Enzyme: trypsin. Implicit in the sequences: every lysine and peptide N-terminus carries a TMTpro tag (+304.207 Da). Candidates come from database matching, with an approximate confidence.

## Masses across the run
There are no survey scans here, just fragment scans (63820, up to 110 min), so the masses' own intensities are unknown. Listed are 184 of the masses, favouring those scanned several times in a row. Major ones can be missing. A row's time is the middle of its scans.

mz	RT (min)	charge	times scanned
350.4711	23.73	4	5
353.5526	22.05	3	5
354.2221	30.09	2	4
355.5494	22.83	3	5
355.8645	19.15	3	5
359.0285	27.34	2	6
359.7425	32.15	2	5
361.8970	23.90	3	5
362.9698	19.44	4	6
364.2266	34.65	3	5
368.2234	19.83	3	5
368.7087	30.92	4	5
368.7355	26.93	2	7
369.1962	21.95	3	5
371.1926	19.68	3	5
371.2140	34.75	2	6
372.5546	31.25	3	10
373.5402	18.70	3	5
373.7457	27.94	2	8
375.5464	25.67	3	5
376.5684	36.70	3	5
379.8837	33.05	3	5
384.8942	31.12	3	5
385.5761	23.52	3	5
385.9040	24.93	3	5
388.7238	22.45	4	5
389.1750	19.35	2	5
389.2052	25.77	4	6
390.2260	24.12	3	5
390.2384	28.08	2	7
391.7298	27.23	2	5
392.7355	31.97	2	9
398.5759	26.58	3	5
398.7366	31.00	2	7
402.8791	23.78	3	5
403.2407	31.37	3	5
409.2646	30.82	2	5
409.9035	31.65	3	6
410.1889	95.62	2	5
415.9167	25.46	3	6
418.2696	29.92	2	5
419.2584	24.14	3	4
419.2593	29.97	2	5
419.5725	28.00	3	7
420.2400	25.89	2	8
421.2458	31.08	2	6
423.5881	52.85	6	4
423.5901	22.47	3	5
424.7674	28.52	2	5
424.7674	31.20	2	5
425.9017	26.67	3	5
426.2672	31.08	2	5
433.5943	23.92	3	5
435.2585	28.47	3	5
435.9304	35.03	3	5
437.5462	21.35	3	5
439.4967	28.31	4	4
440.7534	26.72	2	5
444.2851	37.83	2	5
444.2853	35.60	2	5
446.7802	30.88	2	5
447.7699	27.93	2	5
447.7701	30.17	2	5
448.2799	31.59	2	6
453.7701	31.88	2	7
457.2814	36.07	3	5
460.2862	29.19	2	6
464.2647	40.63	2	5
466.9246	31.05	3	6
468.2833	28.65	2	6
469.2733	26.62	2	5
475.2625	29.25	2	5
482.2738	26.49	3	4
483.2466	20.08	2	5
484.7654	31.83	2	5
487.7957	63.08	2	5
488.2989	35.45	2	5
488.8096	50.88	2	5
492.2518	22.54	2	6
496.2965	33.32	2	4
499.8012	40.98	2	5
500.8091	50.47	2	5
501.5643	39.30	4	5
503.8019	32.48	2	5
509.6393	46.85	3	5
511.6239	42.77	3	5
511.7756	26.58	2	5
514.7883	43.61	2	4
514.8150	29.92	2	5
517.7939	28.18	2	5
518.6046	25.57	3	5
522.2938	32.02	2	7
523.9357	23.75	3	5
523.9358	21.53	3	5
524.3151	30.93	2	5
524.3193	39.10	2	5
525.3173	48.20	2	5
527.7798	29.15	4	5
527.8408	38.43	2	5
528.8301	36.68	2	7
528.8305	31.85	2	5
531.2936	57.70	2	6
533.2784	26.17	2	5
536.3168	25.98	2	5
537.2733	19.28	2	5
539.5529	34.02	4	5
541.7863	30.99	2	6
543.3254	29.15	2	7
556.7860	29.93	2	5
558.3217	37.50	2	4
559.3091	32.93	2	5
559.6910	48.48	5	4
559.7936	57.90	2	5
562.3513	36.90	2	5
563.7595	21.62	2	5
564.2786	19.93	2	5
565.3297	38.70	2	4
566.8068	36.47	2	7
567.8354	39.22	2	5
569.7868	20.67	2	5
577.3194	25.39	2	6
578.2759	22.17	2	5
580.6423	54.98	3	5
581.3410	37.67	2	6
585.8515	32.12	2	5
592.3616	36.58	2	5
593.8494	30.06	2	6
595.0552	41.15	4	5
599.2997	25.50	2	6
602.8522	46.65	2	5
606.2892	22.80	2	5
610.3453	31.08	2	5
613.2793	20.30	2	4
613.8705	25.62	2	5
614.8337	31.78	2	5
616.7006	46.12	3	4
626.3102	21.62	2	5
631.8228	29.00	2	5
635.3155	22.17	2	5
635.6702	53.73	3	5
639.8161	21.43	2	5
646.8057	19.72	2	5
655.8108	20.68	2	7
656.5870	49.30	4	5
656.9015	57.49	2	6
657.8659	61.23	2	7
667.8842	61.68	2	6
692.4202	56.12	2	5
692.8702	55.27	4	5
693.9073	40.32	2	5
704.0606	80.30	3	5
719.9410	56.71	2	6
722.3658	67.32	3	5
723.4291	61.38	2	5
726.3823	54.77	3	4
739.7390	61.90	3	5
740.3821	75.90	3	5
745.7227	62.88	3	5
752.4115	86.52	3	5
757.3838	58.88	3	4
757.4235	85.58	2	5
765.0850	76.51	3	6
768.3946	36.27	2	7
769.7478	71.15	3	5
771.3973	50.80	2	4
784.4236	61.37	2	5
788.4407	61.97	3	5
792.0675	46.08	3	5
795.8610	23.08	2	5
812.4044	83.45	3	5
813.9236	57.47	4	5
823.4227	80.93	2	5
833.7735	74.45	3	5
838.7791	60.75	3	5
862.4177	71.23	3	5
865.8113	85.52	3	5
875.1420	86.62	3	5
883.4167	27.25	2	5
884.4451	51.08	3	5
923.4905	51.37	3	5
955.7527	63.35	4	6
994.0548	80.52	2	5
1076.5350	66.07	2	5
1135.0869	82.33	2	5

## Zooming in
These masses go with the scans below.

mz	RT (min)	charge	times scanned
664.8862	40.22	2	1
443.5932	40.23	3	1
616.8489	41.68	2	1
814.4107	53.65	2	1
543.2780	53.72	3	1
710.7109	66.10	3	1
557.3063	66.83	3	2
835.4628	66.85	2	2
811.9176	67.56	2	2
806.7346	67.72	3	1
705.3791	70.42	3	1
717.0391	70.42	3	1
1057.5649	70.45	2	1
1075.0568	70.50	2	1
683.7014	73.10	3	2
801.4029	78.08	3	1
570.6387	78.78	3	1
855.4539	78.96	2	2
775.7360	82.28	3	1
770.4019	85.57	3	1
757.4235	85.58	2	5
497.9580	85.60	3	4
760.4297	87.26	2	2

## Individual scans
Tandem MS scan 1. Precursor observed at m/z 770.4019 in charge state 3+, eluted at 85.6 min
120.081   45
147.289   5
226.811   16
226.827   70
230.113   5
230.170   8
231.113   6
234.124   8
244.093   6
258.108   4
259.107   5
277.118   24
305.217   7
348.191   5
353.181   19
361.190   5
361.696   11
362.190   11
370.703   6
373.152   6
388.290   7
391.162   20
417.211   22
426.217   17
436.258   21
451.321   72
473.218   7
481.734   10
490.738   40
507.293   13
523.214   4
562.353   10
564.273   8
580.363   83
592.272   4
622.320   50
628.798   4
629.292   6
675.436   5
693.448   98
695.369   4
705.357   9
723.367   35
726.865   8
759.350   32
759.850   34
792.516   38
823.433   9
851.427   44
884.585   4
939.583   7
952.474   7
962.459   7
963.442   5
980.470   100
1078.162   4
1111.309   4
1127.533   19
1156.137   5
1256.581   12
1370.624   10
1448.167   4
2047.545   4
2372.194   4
Assignments: {"120.081": "imm F", "230.113": "internal TQ", "244.093": "internal EN", "258.108": "internal QE", "259.107": "internal EF-H2O", "277.118": "internal EF", "305.217": "tag ion", "361.190": "internal NFV", "373.152": "internal FEN-H2O", "391.162": "internal FEN", "436.258": "b1", "451.321": "y1", "507.293": "b2", "562.353": "y2-H2O", "580.363": "y2", "622.320": "b3", "675.436": "y3-H2O", "693.448": "y3", "695.369": "a4", "705.357": "b4-H2O", "723.367": "b4", "792.516": "y4", "823.433": "a5", "851.427": "b5", "939.583": "y5", "952.474": "a6", "962.459": "b6-H2O", "963.442": "b6-NH3", "980.470": "b6", "1127.533": "b7", "1256.581": "b8", "1370.624": "b9"}
First choice: MADTQEFENFVLEK (confidence 0.99)

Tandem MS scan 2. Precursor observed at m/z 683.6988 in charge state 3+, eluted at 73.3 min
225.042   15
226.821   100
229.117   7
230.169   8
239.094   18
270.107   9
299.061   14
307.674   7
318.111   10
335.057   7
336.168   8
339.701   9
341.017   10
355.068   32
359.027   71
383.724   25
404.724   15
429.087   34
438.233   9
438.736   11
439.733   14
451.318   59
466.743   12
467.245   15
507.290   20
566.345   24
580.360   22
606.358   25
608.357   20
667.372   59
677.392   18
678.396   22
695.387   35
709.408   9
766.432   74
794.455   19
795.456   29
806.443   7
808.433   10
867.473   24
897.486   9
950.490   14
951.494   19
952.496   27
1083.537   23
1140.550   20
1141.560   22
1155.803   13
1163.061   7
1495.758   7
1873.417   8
Assignments: {"318.111": "internal MAD", "383.724": "y4++", "451.318": "y1", "580.360": "y2", "667.372": "b3", "709.408": "y3", "766.432": "b4", "867.473": "y5", "897.486": "b5", "950.490": "b6-H2O", "951.494": "b6-NH3", "1083.537": "b7"}
First choice: YAQVMADVTGEQ(+0.98)K (confidence 0.99)

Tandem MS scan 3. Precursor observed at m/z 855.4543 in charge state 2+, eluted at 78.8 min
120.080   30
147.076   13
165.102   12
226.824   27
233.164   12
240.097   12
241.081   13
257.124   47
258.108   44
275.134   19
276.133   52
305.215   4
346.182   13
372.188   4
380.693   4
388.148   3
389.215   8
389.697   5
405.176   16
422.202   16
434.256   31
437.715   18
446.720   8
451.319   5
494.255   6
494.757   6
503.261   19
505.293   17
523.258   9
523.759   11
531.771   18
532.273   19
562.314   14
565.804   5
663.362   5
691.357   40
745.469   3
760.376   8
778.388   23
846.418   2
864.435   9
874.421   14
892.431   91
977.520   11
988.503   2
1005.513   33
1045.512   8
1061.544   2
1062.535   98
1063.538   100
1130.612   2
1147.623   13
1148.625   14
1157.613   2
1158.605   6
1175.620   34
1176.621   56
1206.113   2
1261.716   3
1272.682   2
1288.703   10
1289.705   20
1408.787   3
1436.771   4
Assignments: {"120.080": "imm F", "147.076": "y1", "257.124": "y2-H2O", "258.108": "y2-NH3", "275.134": "y2", "276.133": "internal FQ", "305.215": "tag ion", "372.188": "internal SNIG", "388.148": "internal GESN", "389.215": "internal IFQ", "405.176": "y3-NH3", "422.202": "y3", "434.256": "b1", "505.293": "b2", "562.314": "b3", "663.362": "a4", "691.357": "b4", "760.376": "b5-H2O", "778.388": "b5", "864.435": "a6", "874.421": "b6-H2O", "892.431": "b6", "977.520": "a7", "1005.513": "b7", "1045.512": "b8-NH3", "1062.535": "b8", "1063.538": "b8 isotope", "1147.623": "a9", "1148.625": "a9 isotope", "1157.613": "b9-H2O", "1175.620": "b9", "1288.703": "b10"}
First choice: EAGESNIGIIFQQ (confidence 0.99)

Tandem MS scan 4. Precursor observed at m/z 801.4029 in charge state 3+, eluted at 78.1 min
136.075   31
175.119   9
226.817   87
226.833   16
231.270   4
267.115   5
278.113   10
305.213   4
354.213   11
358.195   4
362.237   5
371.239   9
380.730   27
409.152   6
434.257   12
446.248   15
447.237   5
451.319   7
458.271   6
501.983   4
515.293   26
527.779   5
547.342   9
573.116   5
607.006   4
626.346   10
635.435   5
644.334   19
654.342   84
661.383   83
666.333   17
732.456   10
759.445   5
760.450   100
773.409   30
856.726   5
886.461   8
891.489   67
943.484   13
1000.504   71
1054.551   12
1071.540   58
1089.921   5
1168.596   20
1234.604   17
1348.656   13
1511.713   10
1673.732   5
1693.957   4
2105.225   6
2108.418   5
Assignments: {"136.075": "imm Y", "175.119": "y1", "278.113": "internal YN", "305.213": "tag ion", "354.213": "y3-NH3", "371.239": "y3", "409.152": "internal MYN", "434.257": "b1", "458.271": "y4", "515.293": "y5", "547.342": "b2", "644.334": "y6", "661.383": "b3", "732.456": "a4", "760.450": "b4", "886.461": "y8", "891.489": "b5", "943.484": "y9", "1000.504": "y10", "1054.551": "b6", "1071.540": "y11", "1168.596": "b7", "1234.604": "y12", "1348.656": "y13", "1511.713": "y14"}
First choice: ELNVMYNYAGGIEEGSPVR (confidence 0.99)

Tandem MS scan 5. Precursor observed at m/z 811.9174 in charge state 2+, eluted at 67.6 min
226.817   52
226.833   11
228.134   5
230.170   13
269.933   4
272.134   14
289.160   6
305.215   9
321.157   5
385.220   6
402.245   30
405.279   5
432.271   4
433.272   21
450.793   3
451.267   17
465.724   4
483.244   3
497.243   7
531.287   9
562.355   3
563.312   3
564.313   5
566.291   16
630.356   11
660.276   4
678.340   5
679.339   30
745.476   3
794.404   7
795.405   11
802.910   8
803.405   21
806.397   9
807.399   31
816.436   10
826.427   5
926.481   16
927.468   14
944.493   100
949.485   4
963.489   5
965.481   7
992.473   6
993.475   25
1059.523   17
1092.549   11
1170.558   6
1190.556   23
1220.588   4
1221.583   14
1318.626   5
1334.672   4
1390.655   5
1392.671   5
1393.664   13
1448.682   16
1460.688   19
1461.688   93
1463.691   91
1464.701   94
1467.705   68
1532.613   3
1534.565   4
Assignments: {"272.134": "y2-NH3", "289.160": "y2", "305.215": "tag ion", "385.220": "y3-NH3", "402.245": "y3", "405.279": "a1", "433.272": "b1", "531.287": "y4", "564.313": "b2", "630.356": "y5", "679.339": "b3", "802.910": "precursor-H2O++", "803.405": "precursor-NH3++", "807.399": "b4", "816.436": "y6", "926.481": "y7-H2O", "927.468": "y7-NH3", "944.493": "y7", "965.481": "a5", "993.475": "b5", "1059.523": "y8", "1092.549": "b6", "1190.556": "y9", "1221.583": "b7", "1334.672": "b8"}
First choice: QMDQWVELNR (confidence 0.99)

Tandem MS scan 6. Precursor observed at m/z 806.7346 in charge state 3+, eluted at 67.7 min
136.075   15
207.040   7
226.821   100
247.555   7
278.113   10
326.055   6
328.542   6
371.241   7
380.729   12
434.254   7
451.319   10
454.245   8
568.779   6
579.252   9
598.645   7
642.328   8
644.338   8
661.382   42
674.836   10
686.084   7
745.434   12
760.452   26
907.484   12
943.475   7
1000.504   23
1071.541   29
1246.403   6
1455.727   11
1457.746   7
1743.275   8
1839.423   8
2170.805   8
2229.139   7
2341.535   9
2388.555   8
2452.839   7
Relative to scan 4, the neutral mass is about 16.00 Da heavier. Shared peaks include scan 4's b1, b3, b4, y3, y6, y9, y10 and y11. Shifted by that mass: scan 4's b5 to 907.484.
Assignments: {"136.075": "imm Y", "371.241": "y3", "434.254": "b1", "644.338": "y6", "661.382": "b3", "674.836": "y13++", "760.452": "b4", "907.484": "b5", "943.475": "y9", "1000.504": "y10", "1071.541": "y11"}
First choice: ELNVM(+15.99)YNYAGGIEEGSPVR (confidence 0.99)

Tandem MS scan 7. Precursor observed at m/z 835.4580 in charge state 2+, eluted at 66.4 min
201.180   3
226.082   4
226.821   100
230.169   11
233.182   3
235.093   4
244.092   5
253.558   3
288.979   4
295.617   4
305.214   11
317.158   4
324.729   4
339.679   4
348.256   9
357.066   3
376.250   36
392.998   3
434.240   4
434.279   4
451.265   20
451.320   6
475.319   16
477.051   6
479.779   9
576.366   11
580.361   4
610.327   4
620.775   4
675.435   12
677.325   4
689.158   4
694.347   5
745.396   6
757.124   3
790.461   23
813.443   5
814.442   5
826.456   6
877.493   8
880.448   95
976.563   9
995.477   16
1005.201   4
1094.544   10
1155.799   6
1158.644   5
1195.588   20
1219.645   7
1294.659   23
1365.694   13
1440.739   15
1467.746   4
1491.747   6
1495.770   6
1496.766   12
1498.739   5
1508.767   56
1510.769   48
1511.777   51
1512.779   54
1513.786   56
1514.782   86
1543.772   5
Assignments: {"305.214": "tag ion", "348.256": "a1", "376.250": "b1", "434.240": "y3-NH3", "451.265": "y3", "475.319": "b2", "576.366": "b3", "675.435": "b4", "677.325": "y5-NH3", "694.347": "y5", "790.461": "b5", "826.456": "precursor-H2O++", "877.493": "b6", "880.448": "y7", "976.563": "b7", "995.477": "y8", "1094.544": "y9", "1195.588": "y10", "1219.645": "b9", "1294.659": "y11"}
First choice: AVTVDSVNEYIR (confidence 0.99)

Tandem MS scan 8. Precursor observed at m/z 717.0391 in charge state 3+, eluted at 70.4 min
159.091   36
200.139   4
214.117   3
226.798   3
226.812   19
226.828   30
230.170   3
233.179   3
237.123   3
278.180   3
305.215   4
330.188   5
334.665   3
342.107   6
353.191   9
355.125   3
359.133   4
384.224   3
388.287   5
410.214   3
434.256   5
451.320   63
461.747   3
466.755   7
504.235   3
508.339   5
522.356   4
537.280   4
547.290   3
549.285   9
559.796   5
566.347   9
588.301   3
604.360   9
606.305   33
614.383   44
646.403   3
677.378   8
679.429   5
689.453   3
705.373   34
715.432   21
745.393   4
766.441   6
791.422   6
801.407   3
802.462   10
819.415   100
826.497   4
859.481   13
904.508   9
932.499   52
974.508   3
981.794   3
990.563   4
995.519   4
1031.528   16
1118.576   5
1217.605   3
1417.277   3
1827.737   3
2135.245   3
Assignments: {"159.091": "imm W", "214.117": "internal VN", "305.215": "tag ion", "359.133": "internal WGD", "384.224": "internal GVNI", "434.256": "b1", "451.320": "y1", "549.285": "b2", "606.305": "b3", "614.383": "y2", "677.378": "a4", "705.373": "b4", "715.432": "y3", "791.422": "a5", "801.407": "b5-H2O", "802.462": "y4", "819.415": "b5", "859.481": "y5", "904.508": "a6", "932.499": "b6", "974.508": "y6", "1031.528": "y7", "1118.576": "b7", "1217.605": "y8"}
First choice: EDGVNIWGDGSTYK (confidence 0.99)

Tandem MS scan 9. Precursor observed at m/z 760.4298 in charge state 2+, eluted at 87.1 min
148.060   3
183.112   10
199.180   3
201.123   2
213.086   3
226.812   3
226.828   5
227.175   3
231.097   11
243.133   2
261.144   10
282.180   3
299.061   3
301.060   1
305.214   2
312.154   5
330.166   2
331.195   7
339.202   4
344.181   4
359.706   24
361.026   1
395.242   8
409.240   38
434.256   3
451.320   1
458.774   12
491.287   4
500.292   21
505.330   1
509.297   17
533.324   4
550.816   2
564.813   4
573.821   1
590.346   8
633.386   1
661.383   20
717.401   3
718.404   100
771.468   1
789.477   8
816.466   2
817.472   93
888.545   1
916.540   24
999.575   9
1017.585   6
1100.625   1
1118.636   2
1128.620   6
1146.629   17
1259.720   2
Assignments: {"148.060": "y1", "183.112": "internal VT-H2O", "199.180": "internal IL-CO", "201.123": "internal VT", "213.086": "internal TE-H2O", "227.175": "internal IL", "231.097": "internal TE", "243.133": "y2-H2O", "261.144": "y2", "305.214": "tag ion", "312.154": "internal VTE-H2O", "330.166": "internal VTE", "344.181": "internal TEI", "434.256": "b1", "505.330": "a2", "533.324": "b2", "590.346": "b3", "633.386": "a4", "661.383": "b4", "718.404": "b5", "789.477": "a6", "817.472": "b6", "888.545": "a7", "916.540": "b7", "999.575": "b8-H2O", "1017.585": "b8", "1118.636": "a9", "1128.620": "b9-H2O", "1146.629": "b9", "1259.720": "b10"}
First choice: T(+27.99)VGAGVVTEILE (confidence 0.90)

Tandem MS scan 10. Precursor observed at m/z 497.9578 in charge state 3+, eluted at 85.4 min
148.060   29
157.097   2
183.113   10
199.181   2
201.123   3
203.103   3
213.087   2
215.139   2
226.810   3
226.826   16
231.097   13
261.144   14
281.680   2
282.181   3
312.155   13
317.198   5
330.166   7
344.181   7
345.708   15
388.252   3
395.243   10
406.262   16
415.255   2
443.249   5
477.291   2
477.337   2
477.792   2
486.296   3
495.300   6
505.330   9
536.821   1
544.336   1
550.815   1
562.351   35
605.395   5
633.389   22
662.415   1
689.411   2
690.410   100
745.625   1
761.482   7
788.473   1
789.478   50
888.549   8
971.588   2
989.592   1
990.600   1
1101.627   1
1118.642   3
Compared with scan 9, this peptide measures about 27.99 Da lighter. Recurring here: scan 9's y1 and y2. Shifted by that mass: that scan's b1 to 406.262, b2 to 505.330, b3 to 562.351, b4 to 633.389, b5 to 690.410.
Assignments: {"148.060": "y1", "157.097": "internal VG", "183.113": "internal VT-H2O", "201.123": "internal VT", "203.103": "internal TE-CO", "213.087": "internal TE-H2O", "231.097": "internal TE", "261.144": "y2", "312.155": "internal VTE-H2O", "330.166": "internal VTE", "344.181": "internal TEI", "406.262": "b1", "443.249": "internal VTEI", "477.337": "a2", "505.330": "b2", "544.336": "b3-H2O", "562.351": "b3", "605.395": "a4", "633.389": "b4", "662.415": "a5", "690.410": "b5", "761.482": "a6", "789.478": "b6", "888.549": "b7", "971.588": "b8-H2O", "989.592": "b8", "990.600": "b8 isotope", "1118.642": "b9"}
First choice: TVGAGVVTEILE (confidence 0.99)

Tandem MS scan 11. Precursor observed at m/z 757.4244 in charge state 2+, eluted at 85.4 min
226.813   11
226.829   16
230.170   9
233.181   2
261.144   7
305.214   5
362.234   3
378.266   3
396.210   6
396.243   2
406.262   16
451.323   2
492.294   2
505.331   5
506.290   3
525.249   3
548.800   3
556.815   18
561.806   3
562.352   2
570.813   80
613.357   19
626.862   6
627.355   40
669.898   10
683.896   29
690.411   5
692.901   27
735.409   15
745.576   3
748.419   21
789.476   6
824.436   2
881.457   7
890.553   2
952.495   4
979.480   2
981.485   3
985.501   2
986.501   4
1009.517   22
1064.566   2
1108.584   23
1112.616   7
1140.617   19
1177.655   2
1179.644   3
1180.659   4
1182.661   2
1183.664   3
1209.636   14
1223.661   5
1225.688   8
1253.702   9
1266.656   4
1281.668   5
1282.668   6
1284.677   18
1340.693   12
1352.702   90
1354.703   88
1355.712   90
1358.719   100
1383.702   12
Against scan 10, the neutral mass is about 21.98 Da heavier. Recurring here: that scan's b1, b2, b3, b5, b6 and y2. Moved by the same mass: scan 10's b9 to 1140.617.
Assignments: {"261.144": "y2", "305.214": "tag ion", "378.266": "a1", "406.262": "b1", "505.331": "b2", "525.249": "y4", "562.352": "b3", "690.411": "b5", "748.419": "precursor-H2O++", "789.476": "b6", "824.436": "y7", "881.457": "y8", "952.495": "y9", "1009.517": "y10", "1108.584": "y11", "1112.616": "a9", "1140.617": "b9", "1253.702": "b10"}
First choice: TVGAGVVTEILE and a sodium ion in place of a proton (+21.982 Da), position not fixed by the fragments (confidence 0.90)

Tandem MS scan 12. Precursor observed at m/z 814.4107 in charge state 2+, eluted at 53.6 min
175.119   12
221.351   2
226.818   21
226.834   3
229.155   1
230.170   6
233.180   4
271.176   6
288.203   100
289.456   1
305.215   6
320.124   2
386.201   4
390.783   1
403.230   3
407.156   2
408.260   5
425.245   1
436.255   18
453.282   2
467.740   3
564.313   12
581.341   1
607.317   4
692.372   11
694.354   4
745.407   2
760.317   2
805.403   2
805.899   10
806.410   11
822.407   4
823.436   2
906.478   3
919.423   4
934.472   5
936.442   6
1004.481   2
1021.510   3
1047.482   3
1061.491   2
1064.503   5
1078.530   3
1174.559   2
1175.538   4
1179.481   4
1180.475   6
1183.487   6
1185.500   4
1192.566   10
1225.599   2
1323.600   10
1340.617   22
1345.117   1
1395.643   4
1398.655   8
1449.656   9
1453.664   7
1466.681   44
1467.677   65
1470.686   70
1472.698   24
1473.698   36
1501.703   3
Assignments: {"175.119": "y1", "271.176": "y2-NH3", "288.203": "y2", "305.215": "tag ion", "320.124": "internal GFD", "386.201": "y3-NH3", "403.230": "y3", "407.156": "internal SGFD", "408.260": "a1", "436.255": "b1", "564.313": "b2", "607.317": "y5", "692.372": "b3", "694.354": "y6", "805.403": "precursor-H2O++", "805.899": "precursor-NH3++", "806.410": "b4", "822.407": "y7", "906.478": "a5", "919.423": "y8-NH3", "934.472": "b5", "936.442": "y8", "1004.481": "b6-NH3", "1021.510": "b6", "1047.482": "y9-NH3", "1061.491": "b7-NH3", "1064.503": "y9", "1078.530": "b7", "1174.559": "y10-H2O", "1175.538": "y10-NH3", "1192.566": "y10", "1225.599": "b8", "1323.600": "b9-NH3", "1340.617": "b9"}
First choice: MQQNQSGFDLR (confidence 0.99)

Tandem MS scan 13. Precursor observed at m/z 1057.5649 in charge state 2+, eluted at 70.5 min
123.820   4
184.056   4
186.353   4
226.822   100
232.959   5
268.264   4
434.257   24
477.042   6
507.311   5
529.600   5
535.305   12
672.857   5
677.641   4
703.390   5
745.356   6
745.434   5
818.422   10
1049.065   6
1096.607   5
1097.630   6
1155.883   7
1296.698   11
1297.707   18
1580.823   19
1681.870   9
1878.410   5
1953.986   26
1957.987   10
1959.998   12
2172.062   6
Assignments: {"434.257": "b1", "507.311": "a2", "535.305": "b2", "703.390": "b4", "818.422": "b5", "1296.698": "y11", "1297.707": "y11 isotope"}
First choice: ETPADAEVISHQLMLR (confidence 0.90)

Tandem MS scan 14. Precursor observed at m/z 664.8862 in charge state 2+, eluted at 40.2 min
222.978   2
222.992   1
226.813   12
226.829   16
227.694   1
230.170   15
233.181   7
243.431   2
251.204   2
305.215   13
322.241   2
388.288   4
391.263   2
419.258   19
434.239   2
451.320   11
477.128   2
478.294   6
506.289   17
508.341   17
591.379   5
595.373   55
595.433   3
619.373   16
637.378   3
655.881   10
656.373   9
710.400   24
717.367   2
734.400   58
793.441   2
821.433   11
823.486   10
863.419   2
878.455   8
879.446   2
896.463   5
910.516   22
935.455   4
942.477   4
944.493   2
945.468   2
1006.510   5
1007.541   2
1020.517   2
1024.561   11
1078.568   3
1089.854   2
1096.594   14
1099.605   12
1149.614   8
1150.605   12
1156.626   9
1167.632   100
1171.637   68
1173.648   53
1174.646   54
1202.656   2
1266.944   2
Assignments: {"305.215": "tag ion", "391.263": "a1", "419.258": "b1", "451.320": "y1", "478.294": "a2", "506.289": "b2", "508.341": "y2", "591.379": "a3", "595.373": "y3", "619.373": "b3", "655.881": "precursor-H2O++", "656.373": "precursor-NH3++", "710.400": "y4", "717.367": "b4-NH3", "734.400": "b4", "793.441": "a5", "821.433": "b5", "823.486": "y5", "878.455": "b6", "910.516": "y6"}
First choice: NSLDSGK (confidence 0.99)

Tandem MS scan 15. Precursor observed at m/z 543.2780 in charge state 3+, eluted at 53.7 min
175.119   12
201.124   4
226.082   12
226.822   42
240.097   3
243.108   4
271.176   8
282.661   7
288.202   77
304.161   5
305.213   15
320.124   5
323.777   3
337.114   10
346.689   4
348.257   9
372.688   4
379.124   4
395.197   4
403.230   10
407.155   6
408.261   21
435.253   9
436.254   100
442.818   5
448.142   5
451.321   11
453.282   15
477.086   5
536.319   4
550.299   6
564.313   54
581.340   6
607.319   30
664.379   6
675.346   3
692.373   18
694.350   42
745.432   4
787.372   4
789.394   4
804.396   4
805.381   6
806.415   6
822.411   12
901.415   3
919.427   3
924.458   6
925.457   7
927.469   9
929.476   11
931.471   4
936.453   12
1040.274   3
Same neutral mass as scan 12, at another charge and at about the same time. Shared peaks include scan 12's b4, y1, y2, y3, y5, y6, y7 and y8.
Assignments: {"175.119": "y1", "243.108": "internal QN", "271.176": "y2-NH3", "288.202": "y2", "304.161": "y5++", "305.213": "tag ion", "320.124": "internal GFD", "403.230": "y3", "407.155": "internal SGFD", "408.261": "a1", "436.254": "b1", "536.319": "a2", "550.299": "y4", "564.313": "b2", "607.319": "y5", "664.379": "a3", "675.346": "b3-NH3", "692.373": "b3", "694.350": "y6", "789.394": "b4-NH3", "804.396": "y7-H2O", "805.381": "y7-NH3", "806.415": "b4", "822.411": "y7", "919.427": "y8-NH3", "936.453": "y8"}
First choice: MQQNQSGFDLR (confidence 0.99)

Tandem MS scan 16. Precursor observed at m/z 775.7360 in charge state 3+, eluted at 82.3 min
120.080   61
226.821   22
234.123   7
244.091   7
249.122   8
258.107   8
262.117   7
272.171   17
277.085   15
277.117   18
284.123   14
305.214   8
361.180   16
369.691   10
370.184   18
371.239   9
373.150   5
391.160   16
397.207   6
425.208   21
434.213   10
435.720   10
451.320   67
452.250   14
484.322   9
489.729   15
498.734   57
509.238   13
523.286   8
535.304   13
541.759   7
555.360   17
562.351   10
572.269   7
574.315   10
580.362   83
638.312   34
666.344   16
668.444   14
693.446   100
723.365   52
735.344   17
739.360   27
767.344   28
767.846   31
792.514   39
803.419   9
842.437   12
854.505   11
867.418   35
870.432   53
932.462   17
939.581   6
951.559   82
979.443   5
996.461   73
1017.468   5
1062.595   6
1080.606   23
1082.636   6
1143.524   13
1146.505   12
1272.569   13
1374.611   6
Compared with scan 1, this peptide measures about 16.00 Da heavier. Shared peaks include that scan's y1, y2, y3, y4 and y5. Moved by the same mass: that scan's b1 to 452.250, b2 to 523.286, b3 to 638.312, b4 to 739.360, b5 to 867.418.
Assignments: {"120.080": "imm F", "234.123": "internal NF-CO", "244.091": "internal EN", "249.122": "internal EF-CO", "258.107": "internal QE", "262.117": "internal NF", "277.117": "internal EF", "305.214": "tag ion", "373.150": "internal FEN-H2O", "391.160": "internal FEN", "451.320": "y1", "452.250": "b1", "523.286": "b2", "562.351": "y2-H2O", "574.315": "b3-CH4SO", "580.362": "y2", "638.312": "b3", "693.446": "y3", "739.360": "b4", "792.514": "y4", "803.419": "b5-CH4SO", "867.418": "b5", "932.462": "b6-CH4SO", "939.581": "y5", "979.443": "b6-NH3", "996.461": "b6", "1143.524": "b7", "1272.569": "b8"}
First choice: M(+15.99)ADTQEFENFVLEK (confidence 0.99)

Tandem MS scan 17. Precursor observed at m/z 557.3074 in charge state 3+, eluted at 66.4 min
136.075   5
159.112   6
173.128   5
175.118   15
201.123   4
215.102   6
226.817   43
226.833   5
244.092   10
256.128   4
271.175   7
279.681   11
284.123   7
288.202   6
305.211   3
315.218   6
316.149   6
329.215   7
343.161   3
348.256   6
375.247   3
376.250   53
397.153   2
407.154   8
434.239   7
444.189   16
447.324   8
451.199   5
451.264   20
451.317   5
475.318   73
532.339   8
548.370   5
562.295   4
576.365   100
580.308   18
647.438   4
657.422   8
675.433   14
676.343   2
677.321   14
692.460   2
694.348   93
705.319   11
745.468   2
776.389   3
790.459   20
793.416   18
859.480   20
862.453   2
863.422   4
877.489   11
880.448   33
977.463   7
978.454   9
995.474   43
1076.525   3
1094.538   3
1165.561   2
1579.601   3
The same neutral mass as scan 7, at another charge and at about the same time. Shared peaks include scan 7's b4, b5, b6, y3, y5, y7, y8 and y9.
Assignments: {"136.075": "imm Y", "173.128": "internal VT-CO", "175.118": "y1", "201.123": "internal VT", "215.102": "internal VD", "244.092": "internal NE", "271.175": "y2-NH3", "288.202": "y2", "305.211": "tag ion", "316.149": "internal TVD", "343.161": "internal VNE", "348.256": "a1", "376.250": "b1", "407.154": "internal NEY", "434.239": "y3-NH3", "447.324": "a2", "451.264": "y3", "475.318": "b2", "548.370": "a3", "562.295": "y4-H2O", "576.365": "b3", "580.308": "y4", "647.438": "a4", "657.422": "b4-H2O", "675.433": "b4", "676.343": "y5-H2O", "677.321": "y5-NH3", "694.348": "y5", "776.389": "y6-NH3", "790.459": "b5", "793.416": "y6", "859.480": "b6-H2O", "863.422": "y7-NH3", "877.489": "b6", "880.448": "y7", "977.463": "y8-H2O", "978.454": "y8-NH3", "995.474": "y8", "1076.525": "y9-H2O", "1094.538": "y9"}
First choice: AVTVDSVNEYIR (confidence 0.99)

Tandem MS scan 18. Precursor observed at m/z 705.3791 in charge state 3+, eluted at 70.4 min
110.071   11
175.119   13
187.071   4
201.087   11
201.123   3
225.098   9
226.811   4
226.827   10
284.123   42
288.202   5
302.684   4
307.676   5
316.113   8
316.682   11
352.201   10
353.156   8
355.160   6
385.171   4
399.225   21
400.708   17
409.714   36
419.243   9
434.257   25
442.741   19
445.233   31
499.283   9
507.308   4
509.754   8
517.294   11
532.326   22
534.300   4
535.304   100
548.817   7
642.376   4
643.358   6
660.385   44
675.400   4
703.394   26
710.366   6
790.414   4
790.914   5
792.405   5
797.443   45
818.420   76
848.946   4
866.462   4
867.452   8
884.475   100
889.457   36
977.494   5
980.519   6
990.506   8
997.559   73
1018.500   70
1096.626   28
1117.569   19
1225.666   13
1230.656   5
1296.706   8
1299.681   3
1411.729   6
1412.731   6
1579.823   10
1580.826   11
Same neutral mass as scan 13, in a different charge state and at about the same time. Recurring here: that scan's b1, b2, b4, b5 and y11.
Assignments: {"110.071": "imm H", "175.119": "y1", "187.071": "internal AD", "201.087": "internal AE", "201.123": "internal IS", "225.098": "internal SH", "284.123": "internal PAD", "288.202": "y2", "316.113": "internal DAE", "353.156": "internal SHQ", "355.160": "internal PADA", "385.171": "internal TPAD", "399.225": "y6++", "419.243": "y3", "434.257": "b1", "442.741": "y7++", "499.283": "y8++", "507.308": "a2", "517.294": "b2-H2O", "532.326": "y4", "535.304": "b2", "548.817": "y9++", "643.358": "y5-NH3", "660.385": "y5", "675.400": "a4", "703.394": "b4", "790.414": "y14++", "790.914": "y14++ isotope", "797.443": "y6", "818.420": "b5", "866.462": "y7-H2O", "867.452": "y7-NH3", "884.475": "y7", "889.457": "b6", "990.506": "a7", "997.559": "y8", "1018.500": "b7", "1096.626": "y9", "1117.569": "b8", "1225.666": "y10", "1230.656": "b9", "1296.706": "y11", "1299.681": "b10-H2O", "1411.729": "y12", "1412.731": "y12 isotope", "1579.823": "y14", "1580.826": "y14 isotope"}
First choice: ETPADAEVISHQLMLR (confidence 0.99)

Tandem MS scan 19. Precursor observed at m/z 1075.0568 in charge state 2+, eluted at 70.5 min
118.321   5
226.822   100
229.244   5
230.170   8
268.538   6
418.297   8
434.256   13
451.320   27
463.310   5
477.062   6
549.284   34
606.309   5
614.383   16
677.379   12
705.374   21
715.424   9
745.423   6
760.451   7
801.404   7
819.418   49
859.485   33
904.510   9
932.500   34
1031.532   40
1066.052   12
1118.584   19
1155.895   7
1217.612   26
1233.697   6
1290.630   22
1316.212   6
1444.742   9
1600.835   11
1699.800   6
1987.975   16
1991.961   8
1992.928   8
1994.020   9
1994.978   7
The same neutral mass as scan 8, at another charge and at about the same time. Shared peaks include scan 8's b5, b6, b7, y1, y2, y5, y7 and y8.
Assignments: {"434.256": "b1", "451.320": "y1", "549.284": "b2", "606.309": "b3", "614.383": "y2", "677.379": "a4", "705.374": "b4", "801.404": "b5-H2O", "819.418": "b5", "859.485": "y5", "904.510": "a6", "932.500": "b6", "1031.532": "y7", "1066.052": "precursor-H2O++", "1118.584": "b7", "1217.612": "y8", "1290.630": "b9", "1444.742": "y10", "1600.835": "y12"}
First choice: EDGVNIWGDGSTYK (confidence 0.99)

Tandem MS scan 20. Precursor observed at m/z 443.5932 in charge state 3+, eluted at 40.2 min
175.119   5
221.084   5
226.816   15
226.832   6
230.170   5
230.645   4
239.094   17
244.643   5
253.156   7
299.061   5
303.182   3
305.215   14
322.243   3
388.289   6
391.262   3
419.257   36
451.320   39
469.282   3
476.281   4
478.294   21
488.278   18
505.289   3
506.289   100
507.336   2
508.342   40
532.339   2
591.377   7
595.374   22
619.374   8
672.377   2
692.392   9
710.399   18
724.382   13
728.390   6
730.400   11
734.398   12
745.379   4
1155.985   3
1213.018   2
Same neutral mass as scan 14, in a different charge state and at about the same time. The peaks in common include that scan's b1, b2, b3, b4, y1, y2, y3 and y4.
Assignments: {"305.215": "tag ion", "391.262": "a1", "419.257": "b1", "451.320": "y1", "478.294": "a2", "488.278": "b2-H2O", "506.289": "b2", "508.342": "y2", "591.377": "a3", "595.374": "y3", "619.374": "b3", "692.392": "y4-H2O", "710.399": "y4", "734.398": "b4"}
First choice: NSLDSGK (confidence 0.99)

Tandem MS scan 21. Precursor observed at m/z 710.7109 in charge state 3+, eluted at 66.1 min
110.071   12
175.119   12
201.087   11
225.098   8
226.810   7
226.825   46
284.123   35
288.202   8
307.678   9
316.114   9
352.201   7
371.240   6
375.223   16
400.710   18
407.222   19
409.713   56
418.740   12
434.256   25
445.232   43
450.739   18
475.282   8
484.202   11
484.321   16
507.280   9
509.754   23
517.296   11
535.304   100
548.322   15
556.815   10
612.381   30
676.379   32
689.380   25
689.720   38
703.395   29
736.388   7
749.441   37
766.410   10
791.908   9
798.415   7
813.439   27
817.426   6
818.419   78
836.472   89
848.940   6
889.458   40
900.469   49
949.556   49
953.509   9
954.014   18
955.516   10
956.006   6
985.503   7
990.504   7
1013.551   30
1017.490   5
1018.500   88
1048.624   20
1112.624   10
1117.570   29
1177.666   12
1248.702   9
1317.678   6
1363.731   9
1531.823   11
Relative to scan 18, the neutral mass is about 16.00 Da heavier. Shared peaks include that scan's b2, b4, b5, b6, b7, b8, y1 and y2. Shifted by that mass, divided by the ion's charge: scan 18's y4 to 548.322, y5 to 676.379, y6 to 813.439, y6++ to 407.222, y7 to 900.469.
Assignments: {"110.071": "imm H", "175.119": "y1", "201.087": "internal AE", "225.098": "internal SH", "284.123": "internal PAD", "288.202": "y2", "316.114": "internal DAE", "371.240": "y3-CH4SO", "375.223": "y6-CH4SO++", "407.222": "y6++", "418.740": "y7-CH4SO++", "434.256": "b1", "450.739": "y7++", "475.282": "y8-CH4SO++", "484.202": "internal PADAE", "484.321": "y4-CH4SO", "507.280": "y8++", "517.296": "b2-H2O", "535.304": "b2", "548.322": "y4", "556.815": "y9++", "612.381": "y5-CH4SO", "676.379": "y5", "689.380": "precursor-CH4SO+++", "689.720": "precursor-CH4SO+++ isotope", "703.395": "b4", "749.441": "y6-CH4SO", "766.410": "y14-CH4SO++", "791.908": "b12++", "798.415": "y14++", "813.439": "y6", "818.419": "b5", "836.472": "y7-CH4SO", "848.940": "y15++", "889.458": "b6", "900.469": "y7", "949.556": "y8-CH4SO", "990.504": "a7", "1013.551": "y8", "1018.500": "b7", "1048.624": "y9-CH4SO", "1112.624": "y9", "1117.570": "b8", "1177.666": "y10-CH4SO", "1248.702": "y11-CH4SO", "1317.678": "b10", "1363.731": "y12-CH4SO", "1531.823": "y14-CH4SO"}
First choice: ETPADAEVISHQLM(+15.99)LR (confidence 0.99)

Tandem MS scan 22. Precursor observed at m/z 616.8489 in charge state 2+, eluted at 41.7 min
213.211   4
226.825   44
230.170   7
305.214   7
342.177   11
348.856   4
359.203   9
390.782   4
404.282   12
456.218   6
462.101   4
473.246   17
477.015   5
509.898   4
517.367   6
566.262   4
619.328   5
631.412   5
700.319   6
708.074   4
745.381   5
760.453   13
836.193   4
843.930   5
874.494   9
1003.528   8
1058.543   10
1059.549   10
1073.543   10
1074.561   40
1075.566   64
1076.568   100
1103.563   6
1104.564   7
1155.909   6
Assignments: {"305.214": "tag ion", "342.177": "y3-NH3", "359.203": "y3", "404.282": "b1", "456.218": "y4-NH3", "473.246": "y4", "517.367": "b2", "631.412": "b3", "760.453": "b4", "874.494": "b5"}
First choice: VLNENPSR (confidence 0.99)

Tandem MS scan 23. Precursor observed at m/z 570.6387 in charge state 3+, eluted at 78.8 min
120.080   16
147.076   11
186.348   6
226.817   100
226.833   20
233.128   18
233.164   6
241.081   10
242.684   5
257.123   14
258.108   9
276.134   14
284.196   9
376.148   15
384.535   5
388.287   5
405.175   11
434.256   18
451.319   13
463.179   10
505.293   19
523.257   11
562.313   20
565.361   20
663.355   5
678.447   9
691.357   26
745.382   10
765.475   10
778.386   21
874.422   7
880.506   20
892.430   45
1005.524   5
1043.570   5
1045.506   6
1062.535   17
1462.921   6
The same neutral mass as scan 3, in a different charge state and at about the same time. Shared peaks include that scan's b1, b2, b3, b4, b5, b6, b8 and y1.
Assignments: {"120.080": "imm F", "147.076": "y1", "257.123": "y2-H2O", "258.108": "y2-NH3", "276.134": "internal FQ", "284.196": "internal IGI", "405.175": "y3-NH3", "434.256": "b1", "505.293": "b2", "562.313": "b3", "691.357": "b4", "778.386": "b5", "874.422": "b6-H2O", "892.430": "b6", "1045.506": "b8-NH3", "1062.535": "b8"}
First choice: EAGESNIGIIFQQ (confidence 0.99)

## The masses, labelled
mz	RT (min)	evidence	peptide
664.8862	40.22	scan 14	NSLDSGK
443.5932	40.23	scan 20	NSLDSGK
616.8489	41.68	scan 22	VLNENPSR
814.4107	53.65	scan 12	MQQNQSGFDLR
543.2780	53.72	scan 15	MQQNQSGFDLR
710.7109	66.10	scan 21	ETPADAEVISHQLM(+15.99)LR
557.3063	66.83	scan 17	AVTVDSVNEYIR
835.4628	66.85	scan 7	AVTVDSVNEYIR
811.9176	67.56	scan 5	QMDQWVELNR
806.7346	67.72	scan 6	ELNVM(+15.99)YNYAGGIEEGSPVR
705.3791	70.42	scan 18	ETPADAEVISHQLMLR
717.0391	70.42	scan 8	EDGVNIWGDGSTYK
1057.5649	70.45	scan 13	ETPADAEVISHQLMLR
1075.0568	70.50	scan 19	EDGVNIWGDGSTYK
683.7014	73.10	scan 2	YAQVMADVTGEQ(+0.98)K
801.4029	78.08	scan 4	ELNVMYNYAGGIEEGSPVR
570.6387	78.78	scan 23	EAGESNIGIIFQQ
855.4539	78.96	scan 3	EAGESNIGIIFQQ
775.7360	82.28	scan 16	M(+15.99)ADTQEFENFVLEK
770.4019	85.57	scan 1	MADTQEFENFVLEK
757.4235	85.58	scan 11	TVGAGVVTEILE + a sodium ion in place of a proton (+21.982 Da) (site open)
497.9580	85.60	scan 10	TVGAGVVTEILE
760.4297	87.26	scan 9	T(+27.99)VGAGVVTEILE